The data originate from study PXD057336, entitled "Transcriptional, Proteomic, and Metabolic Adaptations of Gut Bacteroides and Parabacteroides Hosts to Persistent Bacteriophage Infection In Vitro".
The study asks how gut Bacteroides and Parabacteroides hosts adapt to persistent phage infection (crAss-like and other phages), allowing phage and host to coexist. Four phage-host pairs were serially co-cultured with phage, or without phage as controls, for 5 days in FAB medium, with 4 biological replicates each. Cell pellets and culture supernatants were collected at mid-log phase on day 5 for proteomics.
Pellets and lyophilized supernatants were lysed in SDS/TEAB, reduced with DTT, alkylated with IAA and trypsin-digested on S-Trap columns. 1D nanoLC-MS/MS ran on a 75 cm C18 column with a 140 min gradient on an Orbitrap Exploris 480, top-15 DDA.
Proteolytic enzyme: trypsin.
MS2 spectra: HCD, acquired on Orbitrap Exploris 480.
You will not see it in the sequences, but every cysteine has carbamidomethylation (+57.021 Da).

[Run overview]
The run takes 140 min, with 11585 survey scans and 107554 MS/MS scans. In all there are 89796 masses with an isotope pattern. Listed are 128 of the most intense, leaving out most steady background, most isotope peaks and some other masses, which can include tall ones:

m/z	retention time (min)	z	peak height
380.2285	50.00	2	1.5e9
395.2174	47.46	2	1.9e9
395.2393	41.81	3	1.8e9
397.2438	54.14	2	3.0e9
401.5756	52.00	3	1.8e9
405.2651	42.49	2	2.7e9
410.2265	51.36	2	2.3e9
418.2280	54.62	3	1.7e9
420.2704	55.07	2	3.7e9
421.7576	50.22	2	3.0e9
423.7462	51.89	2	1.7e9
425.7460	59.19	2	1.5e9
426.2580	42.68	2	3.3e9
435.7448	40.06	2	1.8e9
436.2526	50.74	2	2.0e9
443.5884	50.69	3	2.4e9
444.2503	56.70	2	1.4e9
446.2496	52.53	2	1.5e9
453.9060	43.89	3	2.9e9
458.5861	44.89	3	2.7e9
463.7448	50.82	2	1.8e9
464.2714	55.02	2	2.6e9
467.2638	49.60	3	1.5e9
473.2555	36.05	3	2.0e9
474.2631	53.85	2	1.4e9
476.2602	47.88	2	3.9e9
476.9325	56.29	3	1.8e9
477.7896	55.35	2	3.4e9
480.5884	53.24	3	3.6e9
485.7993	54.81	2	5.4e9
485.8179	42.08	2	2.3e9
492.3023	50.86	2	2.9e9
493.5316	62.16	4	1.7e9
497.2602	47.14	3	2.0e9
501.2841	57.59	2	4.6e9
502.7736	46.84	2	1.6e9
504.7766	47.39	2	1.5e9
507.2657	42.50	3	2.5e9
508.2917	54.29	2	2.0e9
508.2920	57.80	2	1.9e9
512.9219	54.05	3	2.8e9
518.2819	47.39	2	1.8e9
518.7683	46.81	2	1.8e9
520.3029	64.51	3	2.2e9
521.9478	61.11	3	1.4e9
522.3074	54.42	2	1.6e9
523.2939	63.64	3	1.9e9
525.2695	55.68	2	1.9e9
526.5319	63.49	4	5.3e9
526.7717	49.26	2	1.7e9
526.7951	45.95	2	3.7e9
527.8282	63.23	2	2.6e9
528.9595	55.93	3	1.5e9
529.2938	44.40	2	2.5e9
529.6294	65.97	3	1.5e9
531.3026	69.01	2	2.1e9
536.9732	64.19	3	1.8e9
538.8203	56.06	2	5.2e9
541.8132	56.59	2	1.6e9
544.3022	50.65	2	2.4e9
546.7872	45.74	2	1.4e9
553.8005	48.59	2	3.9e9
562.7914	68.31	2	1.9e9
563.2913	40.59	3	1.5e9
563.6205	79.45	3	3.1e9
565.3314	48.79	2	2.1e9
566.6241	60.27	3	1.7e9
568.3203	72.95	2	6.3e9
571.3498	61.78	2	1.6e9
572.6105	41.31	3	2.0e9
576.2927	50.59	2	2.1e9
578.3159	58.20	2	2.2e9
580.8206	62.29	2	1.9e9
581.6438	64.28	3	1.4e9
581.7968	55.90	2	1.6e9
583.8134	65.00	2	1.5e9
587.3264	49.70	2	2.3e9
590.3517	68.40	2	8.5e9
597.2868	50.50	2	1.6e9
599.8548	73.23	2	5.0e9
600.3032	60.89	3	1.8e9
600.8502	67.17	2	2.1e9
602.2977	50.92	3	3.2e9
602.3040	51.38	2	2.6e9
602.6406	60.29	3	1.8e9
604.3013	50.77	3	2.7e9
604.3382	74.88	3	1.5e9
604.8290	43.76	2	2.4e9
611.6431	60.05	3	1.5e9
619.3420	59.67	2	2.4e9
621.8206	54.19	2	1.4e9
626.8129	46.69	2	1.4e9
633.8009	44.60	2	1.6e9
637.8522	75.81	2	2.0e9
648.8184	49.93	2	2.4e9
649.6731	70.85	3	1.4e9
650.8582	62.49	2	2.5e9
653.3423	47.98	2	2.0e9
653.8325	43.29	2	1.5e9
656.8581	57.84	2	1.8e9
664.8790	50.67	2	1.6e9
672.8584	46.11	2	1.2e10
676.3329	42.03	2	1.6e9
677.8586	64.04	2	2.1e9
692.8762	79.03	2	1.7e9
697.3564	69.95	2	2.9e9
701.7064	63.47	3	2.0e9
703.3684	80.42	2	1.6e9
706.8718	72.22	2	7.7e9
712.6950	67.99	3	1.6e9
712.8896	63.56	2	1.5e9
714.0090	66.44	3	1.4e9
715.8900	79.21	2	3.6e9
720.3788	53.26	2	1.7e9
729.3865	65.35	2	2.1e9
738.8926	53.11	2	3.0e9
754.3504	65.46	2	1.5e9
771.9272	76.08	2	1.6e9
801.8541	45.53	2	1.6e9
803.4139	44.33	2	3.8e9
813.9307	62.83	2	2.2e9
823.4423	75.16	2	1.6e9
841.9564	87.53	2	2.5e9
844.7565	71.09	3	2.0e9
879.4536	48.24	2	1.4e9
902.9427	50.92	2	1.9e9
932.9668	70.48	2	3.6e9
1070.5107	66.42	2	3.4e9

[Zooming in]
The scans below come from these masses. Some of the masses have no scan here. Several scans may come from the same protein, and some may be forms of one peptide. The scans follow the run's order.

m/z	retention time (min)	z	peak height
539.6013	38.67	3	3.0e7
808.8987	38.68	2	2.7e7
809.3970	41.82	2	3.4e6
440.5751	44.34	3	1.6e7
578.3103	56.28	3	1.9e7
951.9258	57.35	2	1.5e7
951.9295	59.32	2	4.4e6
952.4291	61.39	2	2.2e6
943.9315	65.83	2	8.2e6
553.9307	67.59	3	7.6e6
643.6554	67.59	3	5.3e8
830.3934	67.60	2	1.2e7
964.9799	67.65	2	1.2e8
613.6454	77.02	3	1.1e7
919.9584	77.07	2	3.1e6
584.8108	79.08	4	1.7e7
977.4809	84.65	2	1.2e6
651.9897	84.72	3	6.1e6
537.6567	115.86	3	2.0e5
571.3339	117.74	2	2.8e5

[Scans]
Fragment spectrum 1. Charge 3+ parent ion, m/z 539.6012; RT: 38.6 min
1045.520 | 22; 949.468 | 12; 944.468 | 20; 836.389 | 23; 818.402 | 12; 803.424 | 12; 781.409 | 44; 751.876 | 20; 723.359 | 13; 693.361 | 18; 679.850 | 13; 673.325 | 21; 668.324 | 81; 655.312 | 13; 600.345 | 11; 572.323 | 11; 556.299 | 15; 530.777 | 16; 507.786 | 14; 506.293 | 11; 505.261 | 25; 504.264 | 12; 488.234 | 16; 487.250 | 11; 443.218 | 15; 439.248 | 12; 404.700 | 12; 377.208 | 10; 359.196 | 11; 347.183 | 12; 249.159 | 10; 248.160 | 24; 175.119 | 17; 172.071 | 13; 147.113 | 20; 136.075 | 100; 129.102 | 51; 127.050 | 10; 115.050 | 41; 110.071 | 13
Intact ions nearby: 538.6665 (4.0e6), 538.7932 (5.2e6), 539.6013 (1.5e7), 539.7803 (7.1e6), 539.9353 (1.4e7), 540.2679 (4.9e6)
Labelled peaks: b2 = 115.050, y1-H2O = 129.102, imm. Y = 136.075, y1 = 147.113, b3 = 172.071, y2 = 248.160, y3-H2O = 359.196, y4-H2O = 487.250, y4-NH3 = 488.234, y4 = 505.261, int(KTYL) = 506.293, b8-H2O = 655.312, y5 = 668.324, b8 = 673.325, y11²⁺ = 679.850, y12²⁺ = 723.359, y13²⁺ = 751.876, y6 = 781.409, b9 = 836.389, y7 = 944.468, b10 = 949.468, y8 = 1045.520
Ranked matches:
1. GGGSANKTYLYQETK: 0.99

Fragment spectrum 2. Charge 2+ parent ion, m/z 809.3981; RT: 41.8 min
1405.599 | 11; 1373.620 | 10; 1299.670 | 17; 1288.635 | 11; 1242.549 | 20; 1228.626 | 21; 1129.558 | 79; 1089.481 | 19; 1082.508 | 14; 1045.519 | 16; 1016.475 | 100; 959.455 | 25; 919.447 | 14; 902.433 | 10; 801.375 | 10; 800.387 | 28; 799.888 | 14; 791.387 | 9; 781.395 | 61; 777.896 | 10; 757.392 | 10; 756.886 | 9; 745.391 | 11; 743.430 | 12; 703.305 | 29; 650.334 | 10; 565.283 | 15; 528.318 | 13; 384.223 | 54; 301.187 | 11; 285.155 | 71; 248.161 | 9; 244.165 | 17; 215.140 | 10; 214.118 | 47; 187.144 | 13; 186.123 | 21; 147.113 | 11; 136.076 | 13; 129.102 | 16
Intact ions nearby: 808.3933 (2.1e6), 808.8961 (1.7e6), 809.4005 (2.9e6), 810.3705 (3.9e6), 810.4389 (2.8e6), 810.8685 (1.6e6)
Labelled peaks: y1-H2O = 129.102, imm. Y = 136.076, y1 = 147.113, y2 = 248.161, y6 = 781.395, precursor-H2O²⁺ = 799.888, precursor-NH3²⁺ = 800.387, y8 = 1045.519
Ranked matches:
1. GGGSANKTYLYQETK isolated at M+1: 0.45
2. GGGSAN[+0.9840]KTYLYQETK: 0.30
The 1 Da shift has two readings: isotope or deamidation.

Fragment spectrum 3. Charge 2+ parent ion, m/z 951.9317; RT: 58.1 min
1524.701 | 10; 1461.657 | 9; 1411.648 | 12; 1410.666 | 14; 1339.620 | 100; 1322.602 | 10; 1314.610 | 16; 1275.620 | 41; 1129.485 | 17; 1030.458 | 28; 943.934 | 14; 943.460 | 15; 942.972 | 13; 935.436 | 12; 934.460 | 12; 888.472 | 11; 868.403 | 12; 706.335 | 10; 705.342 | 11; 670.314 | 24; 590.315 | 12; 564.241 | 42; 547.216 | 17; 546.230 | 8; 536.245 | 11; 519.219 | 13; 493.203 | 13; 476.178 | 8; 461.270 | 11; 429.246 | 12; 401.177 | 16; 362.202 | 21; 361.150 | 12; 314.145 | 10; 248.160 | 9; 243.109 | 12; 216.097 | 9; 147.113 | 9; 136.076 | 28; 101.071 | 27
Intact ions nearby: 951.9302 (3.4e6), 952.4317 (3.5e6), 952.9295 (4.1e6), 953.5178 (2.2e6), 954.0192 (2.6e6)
Labelled peaks: imm. Q = 101.071, imm. Y = 136.076, y1 = 147.113, int(SQ) = 216.097, int(QN) = 243.109, y2 = 248.160, int(QNA) = 314.145, b3-H2O = 361.150, y3 = 362.202, int(SQNA) = 401.177, y4 = 461.270, b4-NH3 = 476.178, b4 = 493.203, a5 = 536.245, b5-H2O = 546.230, b5-NH3 = 547.216, b5 = 564.241, y5 = 590.315, y11²⁺ = 670.314, y6 = 705.342, y7 = 868.403, y9 = 1129.485, y11-CH4SO = 1275.620, y11-NH3 = 1322.602, y11 = 1339.620, y12 = 1410.666, y13 = 1524.701
Ranked matches:
1. YSQNAPLNM[+15.9949]YDEVNTK: 0.99

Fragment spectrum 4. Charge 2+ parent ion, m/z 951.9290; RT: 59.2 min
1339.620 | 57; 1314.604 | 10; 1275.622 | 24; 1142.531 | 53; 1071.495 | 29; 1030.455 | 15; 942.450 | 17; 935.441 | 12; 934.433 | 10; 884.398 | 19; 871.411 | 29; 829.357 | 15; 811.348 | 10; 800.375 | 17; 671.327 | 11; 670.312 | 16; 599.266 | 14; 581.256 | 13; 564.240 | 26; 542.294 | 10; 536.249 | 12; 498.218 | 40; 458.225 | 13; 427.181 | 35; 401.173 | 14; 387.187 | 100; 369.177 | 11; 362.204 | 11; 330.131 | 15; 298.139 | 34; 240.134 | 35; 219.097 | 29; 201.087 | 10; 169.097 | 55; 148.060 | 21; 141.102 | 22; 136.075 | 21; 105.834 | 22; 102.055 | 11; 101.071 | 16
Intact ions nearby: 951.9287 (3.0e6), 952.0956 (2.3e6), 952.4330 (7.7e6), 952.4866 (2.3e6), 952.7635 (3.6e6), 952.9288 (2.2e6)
Same precursor as scan 3. The peaks in common include scan 3's b5, y3, y11 and y11²⁺.
Labelled peaks: imm. Q = 101.071, imm. E = 102.055, imm. Y = 136.075, y3 = 362.204, a5 = 536.249, b5 = 564.240, y11²⁺ = 670.312, b8-NH3 = 871.411, y11-CH4SO = 1275.622, y11 = 1339.620
Ranked matches:
1. YSQNAPLNM[+15.9949]YDEVNTK: 0.60
Another precursor seems to contribute: AAEEAEKAAAEAPAEEATETPAEEAPAAE (3+), giving y1 = 148.060, y2 = 219.097, y4 = 387.187, y5 = 458.225, b8 = 800.375, y9 = 884.398, b10 = 942.450, b11 = 1071.495, b12 = 1142.531

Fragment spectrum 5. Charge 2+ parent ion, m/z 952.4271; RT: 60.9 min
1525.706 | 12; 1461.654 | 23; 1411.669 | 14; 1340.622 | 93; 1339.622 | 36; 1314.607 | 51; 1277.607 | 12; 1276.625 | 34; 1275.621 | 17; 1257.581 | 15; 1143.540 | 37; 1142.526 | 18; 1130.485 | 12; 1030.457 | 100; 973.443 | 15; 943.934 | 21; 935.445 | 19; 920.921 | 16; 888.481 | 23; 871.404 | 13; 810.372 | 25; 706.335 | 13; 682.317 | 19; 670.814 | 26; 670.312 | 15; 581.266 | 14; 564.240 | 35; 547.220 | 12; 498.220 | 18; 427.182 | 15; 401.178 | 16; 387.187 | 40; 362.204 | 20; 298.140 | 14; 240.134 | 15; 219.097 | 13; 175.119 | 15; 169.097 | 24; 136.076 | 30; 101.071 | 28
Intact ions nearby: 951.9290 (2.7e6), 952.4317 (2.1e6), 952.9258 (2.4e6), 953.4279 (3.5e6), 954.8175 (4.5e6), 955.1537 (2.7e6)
Labelled peaks: imm. Q = 101.071, imm. Y = 136.076, b5-NH3 = 547.220, y11²⁺ = 670.814, y12²⁺ = 706.335, b8-H2O = 871.404, y9 = 1130.485, y11-CH4SO = 1276.625, y11 = 1340.622, y12 = 1411.669, y13 = 1525.706
Ranked matches:
1. YSQNAPLN[+0.9840]M[+15.9949]YDEVNTK: 0.40
2. YSQNAPLNM[+15.9949]YDEVN[+0.9840]TK: 0.15
Too few site-determining ions to place the modification firmly.

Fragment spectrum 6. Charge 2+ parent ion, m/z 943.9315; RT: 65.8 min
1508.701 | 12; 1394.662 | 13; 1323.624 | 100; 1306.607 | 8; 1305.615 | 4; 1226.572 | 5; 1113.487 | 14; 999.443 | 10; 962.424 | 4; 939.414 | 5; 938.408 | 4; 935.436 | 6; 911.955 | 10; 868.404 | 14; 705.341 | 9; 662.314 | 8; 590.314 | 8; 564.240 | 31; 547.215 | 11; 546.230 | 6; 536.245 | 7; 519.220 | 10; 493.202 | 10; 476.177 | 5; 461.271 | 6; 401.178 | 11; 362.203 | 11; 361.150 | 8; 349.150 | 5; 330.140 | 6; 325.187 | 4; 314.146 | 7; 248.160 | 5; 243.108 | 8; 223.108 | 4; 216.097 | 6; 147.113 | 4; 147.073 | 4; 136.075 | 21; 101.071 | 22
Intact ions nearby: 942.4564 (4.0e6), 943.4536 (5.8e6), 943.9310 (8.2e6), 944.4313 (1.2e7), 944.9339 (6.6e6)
Against scan 3, the neutral mass is about 16.00 Da lighter. Recurring here: that scan's b5, y1, y2, y3, y4, y5, y6 and y7. Shifted by that mass, divided by the ion's charge: scan 3's y9 to 1113.487, y11 to 1323.624, y11²⁺ to 662.314, y12 to 1394.662, y13 to 1508.701.
Labelled peaks: imm. Q = 101.071, imm. Y = 136.075, y1 = 147.113, int(SQ) = 216.097, a2 = 223.108, int(QN) = 243.108, y2 = 248.160, int(QNA) = 314.146, int(PLN) = 325.187, int(SQN) = 330.140, b3-H2O = 361.150, y3 = 362.203, int(SQNA) = 401.178, y4 = 461.271, b4-NH3 = 476.177, b4 = 493.202, a5 = 536.245, b5-H2O = 546.230, b5-NH3 = 547.215, b5 = 564.240, y5 = 590.314, y11²⁺ = 662.314, y6 = 705.341, y7 = 868.404, y8 = 999.443, y9 = 1113.487, y10 = 1226.572, y11-H2O = 1305.615, y11-NH3 = 1306.607, y11 = 1323.624, y12 = 1394.662, y13 = 1508.701
Ranked matches:
1. YSQNAPLNMYDEVNTK: 0.99

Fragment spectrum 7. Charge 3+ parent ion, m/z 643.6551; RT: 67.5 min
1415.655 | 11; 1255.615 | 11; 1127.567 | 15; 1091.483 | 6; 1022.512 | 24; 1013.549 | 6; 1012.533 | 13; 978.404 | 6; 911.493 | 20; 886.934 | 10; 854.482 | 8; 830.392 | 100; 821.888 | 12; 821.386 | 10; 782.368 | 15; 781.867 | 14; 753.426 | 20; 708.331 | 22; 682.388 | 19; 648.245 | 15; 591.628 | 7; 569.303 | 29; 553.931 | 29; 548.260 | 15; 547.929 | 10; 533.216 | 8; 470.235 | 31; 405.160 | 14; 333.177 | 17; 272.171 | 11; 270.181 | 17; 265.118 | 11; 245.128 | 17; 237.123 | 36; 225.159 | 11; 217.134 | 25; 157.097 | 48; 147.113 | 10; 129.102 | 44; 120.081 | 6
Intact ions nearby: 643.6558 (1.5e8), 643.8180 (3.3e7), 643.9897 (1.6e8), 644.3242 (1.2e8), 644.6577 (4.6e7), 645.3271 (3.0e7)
Labelled peaks: imm. F = 120.081, a2 = 129.102, y1 = 147.113, b2 = 157.097, int(PF-CO) = 217.134, int(PF) = 245.128, b3 = 270.181, y3 = 333.177, int(PFC) = 405.160, y4 = 470.235, int(PFCQ) = 533.216, y15³⁺ = 553.931, y5 = 569.303, y16³⁺ = 591.628, int(PFCQD) = 648.245, y6 = 682.388, y13²⁺ = 708.331, y7 = 753.426, y14²⁺ = 781.867, y14²⁺+i = 782.368, y15-H2O²⁺ = 821.386, y15-H2O²⁺+i = 821.888, y15²⁺ = 830.392, y16²⁺ = 886.934, y9 = 911.493, y10 = 1012.533, y11 = 1127.567, y12 = 1255.615, y13 = 1415.655
Ranked matches:
1. GVLPFCQDTGTAIVHGEK: 0.99

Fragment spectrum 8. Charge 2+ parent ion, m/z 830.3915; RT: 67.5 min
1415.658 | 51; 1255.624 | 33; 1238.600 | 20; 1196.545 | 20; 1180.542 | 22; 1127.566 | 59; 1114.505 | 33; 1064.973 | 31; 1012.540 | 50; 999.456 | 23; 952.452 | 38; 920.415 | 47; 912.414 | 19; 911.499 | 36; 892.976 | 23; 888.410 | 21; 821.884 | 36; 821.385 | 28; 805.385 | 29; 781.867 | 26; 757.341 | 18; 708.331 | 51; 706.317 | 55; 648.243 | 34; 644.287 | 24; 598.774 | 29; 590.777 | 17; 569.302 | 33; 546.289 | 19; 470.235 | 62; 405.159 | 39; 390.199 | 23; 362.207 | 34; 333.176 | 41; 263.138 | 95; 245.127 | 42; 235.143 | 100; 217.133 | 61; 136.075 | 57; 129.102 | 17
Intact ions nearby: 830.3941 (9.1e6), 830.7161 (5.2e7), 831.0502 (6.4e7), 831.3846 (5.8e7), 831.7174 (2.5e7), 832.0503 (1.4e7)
Compared with scan 7, this peptide measures about 269.18 Da lighter. The two peak together, so the shorter may have broken off the longer in the ion source. The peaks in common include that scan's y5, y9, y10, y11, y12, y13, y13²⁺ and y14²⁺.
Labelled peaks: y1-H2O = 129.102, a2 = 217.133, b2 = 245.127, y3 = 333.176, b3 = 405.159, y4 = 470.235, y5 = 569.302, b5 = 648.243, y13²⁺ = 708.331, b14²⁺ = 757.341, y14²⁺ = 781.867, precursor-H2O²⁺ = 821.385, precursor-NH3²⁺ = 821.884, y9 = 911.499, y10 = 1012.540, y11 = 1127.566, y12-NH3 = 1238.600, y12 = 1255.624, y13 = 1415.658
Ranked matches:
1. PFCQDTGTAIVHGEK: 0.99

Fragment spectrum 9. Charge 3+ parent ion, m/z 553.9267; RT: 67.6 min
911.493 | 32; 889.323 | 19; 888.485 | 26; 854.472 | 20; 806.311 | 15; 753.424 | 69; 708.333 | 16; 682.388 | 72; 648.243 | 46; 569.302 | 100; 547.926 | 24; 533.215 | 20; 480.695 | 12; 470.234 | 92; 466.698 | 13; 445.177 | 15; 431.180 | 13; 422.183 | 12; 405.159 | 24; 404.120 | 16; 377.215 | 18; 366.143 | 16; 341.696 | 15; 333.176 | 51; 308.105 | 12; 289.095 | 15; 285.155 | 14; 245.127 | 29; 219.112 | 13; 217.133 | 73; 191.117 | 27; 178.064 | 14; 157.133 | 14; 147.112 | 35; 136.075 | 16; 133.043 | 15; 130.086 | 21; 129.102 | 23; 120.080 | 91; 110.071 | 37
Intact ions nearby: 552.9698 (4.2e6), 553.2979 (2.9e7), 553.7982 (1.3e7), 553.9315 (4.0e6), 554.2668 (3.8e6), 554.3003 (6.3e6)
The same neutral mass as scan 8, in a different charge state and at about the same time. Recurring here: scan 8's b2, b3, b5, y3, y4, y5, y9 and y13²⁺.
Labelled peaks: imm. H = 110.071, imm. F = 120.080, y1-H2O = 129.102, y1-NH3 = 130.086, imm. C(cam) = 133.043, y1 = 147.112, a2 = 217.133, b2 = 245.127, y5²⁺ = 285.155, int(CQ) = 289.095, int(FC) = 308.105, y3 = 333.176, y6²⁺ = 341.696, y7²⁺ = 377.215, int(CQD) = 404.120, b3 = 405.159, y4 = 470.234, b4 = 533.215, precursor-H2O³⁺ = 547.926, y5 = 569.302, b5 = 648.243, y6 = 682.388, y13²⁺ = 708.333, y7 = 753.424, b7 = 806.311, y8 = 854.472, y9 = 911.493
Ranked matches:
1. PFCQDTGTAIVHGEK: 0.99

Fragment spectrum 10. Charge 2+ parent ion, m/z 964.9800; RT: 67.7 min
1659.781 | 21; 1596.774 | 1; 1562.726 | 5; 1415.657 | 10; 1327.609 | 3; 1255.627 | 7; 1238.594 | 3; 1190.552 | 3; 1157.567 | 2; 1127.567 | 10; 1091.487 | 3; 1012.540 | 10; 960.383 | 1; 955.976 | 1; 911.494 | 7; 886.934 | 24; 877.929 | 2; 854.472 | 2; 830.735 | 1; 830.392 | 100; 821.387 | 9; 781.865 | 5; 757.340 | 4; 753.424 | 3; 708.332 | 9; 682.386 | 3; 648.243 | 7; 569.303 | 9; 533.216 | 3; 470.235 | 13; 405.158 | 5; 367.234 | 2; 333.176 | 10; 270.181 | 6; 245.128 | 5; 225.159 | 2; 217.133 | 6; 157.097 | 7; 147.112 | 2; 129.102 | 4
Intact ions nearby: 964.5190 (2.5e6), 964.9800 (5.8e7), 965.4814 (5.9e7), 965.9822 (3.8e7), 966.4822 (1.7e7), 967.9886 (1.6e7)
Same neutral mass as scan 7, in a different charge state and at about the same time. Shared peaks include scan 7's y10, y11, y12, y13, y13²⁺, y14²⁺, y15²⁺ and y16²⁺.
Labelled peaks: a2 = 129.102, y1 = 147.112, b2 = 157.097, int(PF-CO) = 217.133, int(PF) = 245.128, b3 = 270.181, y3 = 333.176, b4 = 367.234, int(PFC) = 405.158, y4 = 470.235, int(PFCQ) = 533.216, y5 = 569.303, int(PFCQD) = 648.243, y6 = 682.386, y13²⁺ = 708.332, y7 = 753.424, y14²⁺ = 781.865, y15-H2O²⁺ = 821.387, y15²⁺ = 830.392, y8 = 854.472, y16-H2O²⁺ = 877.929, y16²⁺ = 886.934, y9 = 911.494, precursor-H2O²⁺ = 955.976, y10 = 1012.540, y11 = 1127.567, y12-NH3 = 1238.594, y12 = 1255.627, y13 = 1415.657, y14 = 1562.726, b15 = 1596.774, y15 = 1659.781
Ranked matches:
1. GVLPFCQDTGTAIVHGEK: 0.99

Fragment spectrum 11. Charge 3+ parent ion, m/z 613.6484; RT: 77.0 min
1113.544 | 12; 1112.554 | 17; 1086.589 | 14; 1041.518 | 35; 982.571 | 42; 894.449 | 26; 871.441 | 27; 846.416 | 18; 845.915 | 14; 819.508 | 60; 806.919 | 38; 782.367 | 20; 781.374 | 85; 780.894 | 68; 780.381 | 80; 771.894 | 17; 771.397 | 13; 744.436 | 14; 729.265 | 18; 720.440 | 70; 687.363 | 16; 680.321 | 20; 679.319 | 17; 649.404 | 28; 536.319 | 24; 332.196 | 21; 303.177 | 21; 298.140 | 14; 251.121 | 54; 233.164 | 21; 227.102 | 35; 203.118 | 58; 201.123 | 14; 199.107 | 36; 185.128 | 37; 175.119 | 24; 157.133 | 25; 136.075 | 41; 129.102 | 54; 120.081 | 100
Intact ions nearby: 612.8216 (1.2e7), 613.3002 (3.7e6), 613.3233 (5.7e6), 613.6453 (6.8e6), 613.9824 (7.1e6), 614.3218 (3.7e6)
Labelled peaks: imm. F = 120.081, imm. Y = 136.075, int(AL-CO) = 157.133, y1 = 175.119, int(AL) = 185.128, a2 = 199.107, b2 = 227.102, b3 = 298.140, y4 = 536.319, y5 = 649.404, y6 = 720.440, b7 = 729.265, y13²⁺ = 771.397, y13²⁺+i = 771.894, y14²⁺ = 806.919, y7 = 819.508, y15²⁺ = 871.441, y8 = 982.571
Ranked matches:
1. PEASDNDKYVALTFLR: 0.99

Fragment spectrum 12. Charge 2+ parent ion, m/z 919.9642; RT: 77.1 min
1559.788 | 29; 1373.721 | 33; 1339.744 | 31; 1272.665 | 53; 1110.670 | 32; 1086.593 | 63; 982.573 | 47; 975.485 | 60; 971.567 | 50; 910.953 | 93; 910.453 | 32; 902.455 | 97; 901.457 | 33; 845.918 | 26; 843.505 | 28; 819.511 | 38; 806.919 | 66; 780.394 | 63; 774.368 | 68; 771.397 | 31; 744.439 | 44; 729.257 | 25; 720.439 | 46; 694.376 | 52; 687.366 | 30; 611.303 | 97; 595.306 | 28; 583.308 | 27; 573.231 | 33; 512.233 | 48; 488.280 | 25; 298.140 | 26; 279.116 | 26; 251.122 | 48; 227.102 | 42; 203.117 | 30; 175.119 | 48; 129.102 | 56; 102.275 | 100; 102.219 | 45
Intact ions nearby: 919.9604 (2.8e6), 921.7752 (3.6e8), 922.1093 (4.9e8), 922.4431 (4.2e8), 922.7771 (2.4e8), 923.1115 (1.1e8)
Same neutral mass as scan 11, at another charge and at about the same time. Shared peaks include that scan's b3, b7, y1, y6, y7, y8, y13²⁺ and y14²⁺.
Labelled peaks: y1 = 175.119, b2 = 227.102, b3 = 298.140, y6 = 720.439, b7 = 729.257, y13²⁺ = 771.397, y14²⁺ = 806.919, y7 = 819.511, precursor-H2O²⁺ = 910.953, y8 = 982.573, y9 = 1110.670, y11 = 1339.744
Ranked matches:
1. PEASDNDKYVALTFLR: 0.99

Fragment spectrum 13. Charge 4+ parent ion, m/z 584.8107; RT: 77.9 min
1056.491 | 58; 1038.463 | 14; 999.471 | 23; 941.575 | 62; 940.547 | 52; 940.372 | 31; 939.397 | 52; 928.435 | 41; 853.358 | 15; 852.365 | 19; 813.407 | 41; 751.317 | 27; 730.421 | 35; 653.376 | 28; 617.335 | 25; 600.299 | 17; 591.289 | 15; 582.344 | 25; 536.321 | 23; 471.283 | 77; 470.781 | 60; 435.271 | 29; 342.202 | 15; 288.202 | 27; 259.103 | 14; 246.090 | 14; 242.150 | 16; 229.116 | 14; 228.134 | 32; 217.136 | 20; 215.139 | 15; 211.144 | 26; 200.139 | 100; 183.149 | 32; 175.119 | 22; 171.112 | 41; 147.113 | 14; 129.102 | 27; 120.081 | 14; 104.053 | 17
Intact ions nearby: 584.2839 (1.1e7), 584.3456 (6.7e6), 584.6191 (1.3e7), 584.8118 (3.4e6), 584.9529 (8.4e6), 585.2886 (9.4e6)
Labelled peaks: imm. F = 120.081, y1 = 175.119, y2 = 288.202, y3 = 435.271, y4 = 536.321
Ranked matches:
1. ILRDPEASDNDKYVALTFLR: 0.60
Another precursor seems to contribute: GSNLVEIVSTCNSGWK (3+), giving y1 = 147.113, b3 = 259.103, y5 = 591.289, b6 = 600.299, y6 = 751.317, y7 = 852.365, y8 = 939.397, y9 = 1038.463

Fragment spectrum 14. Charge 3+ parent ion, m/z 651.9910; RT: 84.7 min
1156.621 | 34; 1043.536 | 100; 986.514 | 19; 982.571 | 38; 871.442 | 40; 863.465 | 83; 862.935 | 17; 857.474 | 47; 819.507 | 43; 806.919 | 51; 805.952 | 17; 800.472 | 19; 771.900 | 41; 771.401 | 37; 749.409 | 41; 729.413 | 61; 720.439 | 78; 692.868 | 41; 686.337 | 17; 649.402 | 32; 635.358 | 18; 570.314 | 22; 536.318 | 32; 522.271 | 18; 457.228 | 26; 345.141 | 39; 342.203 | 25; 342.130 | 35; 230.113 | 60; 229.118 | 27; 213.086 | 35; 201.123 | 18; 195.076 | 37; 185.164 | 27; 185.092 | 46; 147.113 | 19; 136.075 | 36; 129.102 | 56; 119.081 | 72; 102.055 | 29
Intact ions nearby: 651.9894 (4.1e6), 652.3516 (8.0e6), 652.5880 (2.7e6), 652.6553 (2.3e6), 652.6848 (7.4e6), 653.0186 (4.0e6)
Relative to scan 11, this peptide measures about 115.03 Da heavier. Recurring here: scan 11's y4, y5, y6, y7, y8, y13²⁺, y14²⁺ and y15²⁺. Moved by the same mass: scan 11's b2 to 342.130 (b3 here).
Labelled peaks: imm. E = 102.055, imm. Y = 136.075, a2 = 185.092, b2-H2O = 195.076, b2 = 213.086, b3 = 342.130, y4 = 536.318, y5 = 649.402, y6 = 720.439, y13²⁺ = 771.401, y13²⁺+i = 771.900, y14²⁺ = 806.919, y7 = 819.507, y15-NH3²⁺ = 862.935, y15²⁺ = 871.442, y8 = 982.571
Ranked matches:
1. DPEASDNDKYVALTFLR: 0.99

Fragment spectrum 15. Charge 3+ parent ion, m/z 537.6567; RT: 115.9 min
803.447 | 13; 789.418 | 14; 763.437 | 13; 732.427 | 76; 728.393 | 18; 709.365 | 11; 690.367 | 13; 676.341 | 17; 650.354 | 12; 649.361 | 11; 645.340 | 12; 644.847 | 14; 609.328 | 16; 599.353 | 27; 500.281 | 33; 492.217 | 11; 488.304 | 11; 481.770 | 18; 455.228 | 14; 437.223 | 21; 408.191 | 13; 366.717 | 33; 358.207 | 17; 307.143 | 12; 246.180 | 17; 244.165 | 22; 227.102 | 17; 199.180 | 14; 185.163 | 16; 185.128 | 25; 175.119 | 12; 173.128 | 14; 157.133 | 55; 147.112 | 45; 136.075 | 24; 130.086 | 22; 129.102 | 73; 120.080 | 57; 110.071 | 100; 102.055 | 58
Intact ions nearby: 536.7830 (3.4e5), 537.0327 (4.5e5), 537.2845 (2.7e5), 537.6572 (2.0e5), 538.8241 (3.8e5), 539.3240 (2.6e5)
Labelled peaks: imm. E = 102.055, imm. F = 120.080, y1-H2O = 129.102, y1-NH3 = 130.086, y1 = 147.112, a2 = 157.133, b2 = 185.128, y6-NH3²⁺ = 358.207, y6²⁺ = 366.717, y4 = 488.304, b7-H2O = 649.361, b7-NH3 = 650.354, y6 = 732.427, b8-NH3 = 763.437
Ranked matches:
1. AILNPGTLVPFLVEK: 0.90

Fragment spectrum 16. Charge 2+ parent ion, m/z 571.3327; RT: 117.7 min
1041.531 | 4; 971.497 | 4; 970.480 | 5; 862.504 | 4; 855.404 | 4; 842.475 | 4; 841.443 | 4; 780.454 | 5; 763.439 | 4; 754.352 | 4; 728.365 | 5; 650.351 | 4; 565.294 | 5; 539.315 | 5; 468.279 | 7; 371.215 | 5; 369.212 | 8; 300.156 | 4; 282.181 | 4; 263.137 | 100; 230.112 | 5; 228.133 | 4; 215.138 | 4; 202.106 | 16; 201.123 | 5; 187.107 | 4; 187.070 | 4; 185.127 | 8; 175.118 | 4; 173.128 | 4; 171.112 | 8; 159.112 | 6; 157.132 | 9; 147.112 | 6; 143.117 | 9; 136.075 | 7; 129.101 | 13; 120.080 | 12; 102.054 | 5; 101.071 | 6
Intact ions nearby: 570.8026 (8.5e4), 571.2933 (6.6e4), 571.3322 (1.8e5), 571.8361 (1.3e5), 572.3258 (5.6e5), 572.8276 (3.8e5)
Labelled peaks: imm. F = 120.080, a2 = 157.132, b2 = 185.127, int(TL) = 215.138, int(LN) = 228.133, y2 = 263.137, int(PGTL) = 369.212, int(PGTLV) = 468.279, b7-NH3 = 650.351, b8-NH3 = 763.439, b8 = 780.454, b9-NH3 = 862.504
Ranked matches:
1. AILNPGTLVPF: 0.50

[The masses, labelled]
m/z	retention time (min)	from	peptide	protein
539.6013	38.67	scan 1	GGGSANKTYLYQETK	Fumarate hydratase class I (A0AAQ0LSI1)
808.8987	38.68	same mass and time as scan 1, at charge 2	GGGSANKTYLYQETK	Fumarate hydratase class I (A0AAQ0LSI1)
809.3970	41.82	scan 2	GGGSANKTYLYQETK isolated at M+1 (only a guess)	Fumarate hydratase class I (A0AAQ0LSI1), if the peptide is right
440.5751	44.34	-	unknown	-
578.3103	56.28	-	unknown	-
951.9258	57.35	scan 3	YSQNAPLNM[+15.9949]YDEVNTK	Fumarate hydratase class I (A0AAQ0LSI1)
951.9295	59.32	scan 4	YSQNAPLNM[+15.9949]YDEVNTK (uncertain)	Fumarate hydratase class I (A0AAQ0LSI1), if the peptide is right
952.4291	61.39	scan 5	YSQNAPLN[+0.9840]M[+15.9949]YDEVNTK (only a guess)	Fumarate hydratase class I (A0AAQ0LSI1), if the peptide is right
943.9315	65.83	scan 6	YSQNAPLNMYDEVNTK	Fumarate hydratase class I (A0AAQ0LSI1)
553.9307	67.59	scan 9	PFCQDTGTAIVHGEK	Fumarate hydratase class I (A0AAQ0LSI1)
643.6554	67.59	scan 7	GVLPFCQDTGTAIVHGEK	Fumarate hydratase class I (A0AAQ0LSI1)
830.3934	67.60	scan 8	PFCQDTGTAIVHGEK	Fumarate hydratase class I (A0AAQ0LSI1)
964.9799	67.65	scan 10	GVLPFCQDTGTAIVHGEK	Fumarate hydratase class I (A0AAQ0LSI1)
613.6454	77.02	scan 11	PEASDNDKYVALTFLR	Fumarate hydratase class I (A0AAQ0LSI1)
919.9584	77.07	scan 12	PEASDNDKYVALTFLR	Fumarate hydratase class I (A0AAQ0LSI1)
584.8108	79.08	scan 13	ILRDPEASDNDKYVALTFLR (uncertain)	Fumarate hydratase class I (A0AAQ0LSI1), if the peptide is right
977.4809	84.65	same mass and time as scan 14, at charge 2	DPEASDNDKYVALTFLR	Fumarate hydratase class I (A0AAQ0LSI1)
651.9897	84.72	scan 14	DPEASDNDKYVALTFLR	Fumarate hydratase class I (A0AAQ0LSI1)
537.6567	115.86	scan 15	AILNPGTLVPFLVEK	Fumarate hydratase class I (A0AAQ0LSI1)
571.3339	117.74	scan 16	AILNPGTLVPF (uncertain)	Fumarate hydratase class I (A0AAQ0LSI1), if the peptide is right

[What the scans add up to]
- Scans 1, 3, 6, 7, 8, 9, 10, 11, 12, 14 and 15: 7 peptides of Fumarate hydratase class I (DWX27_11400, A0AAQ0LSI1, Bacteroides intestinalis). These scans cover residues 77-93, 101-118, 147-162 and 187-216 of its 546 residues. Scans 2, 4, 5, 13 and 16 may belong here too.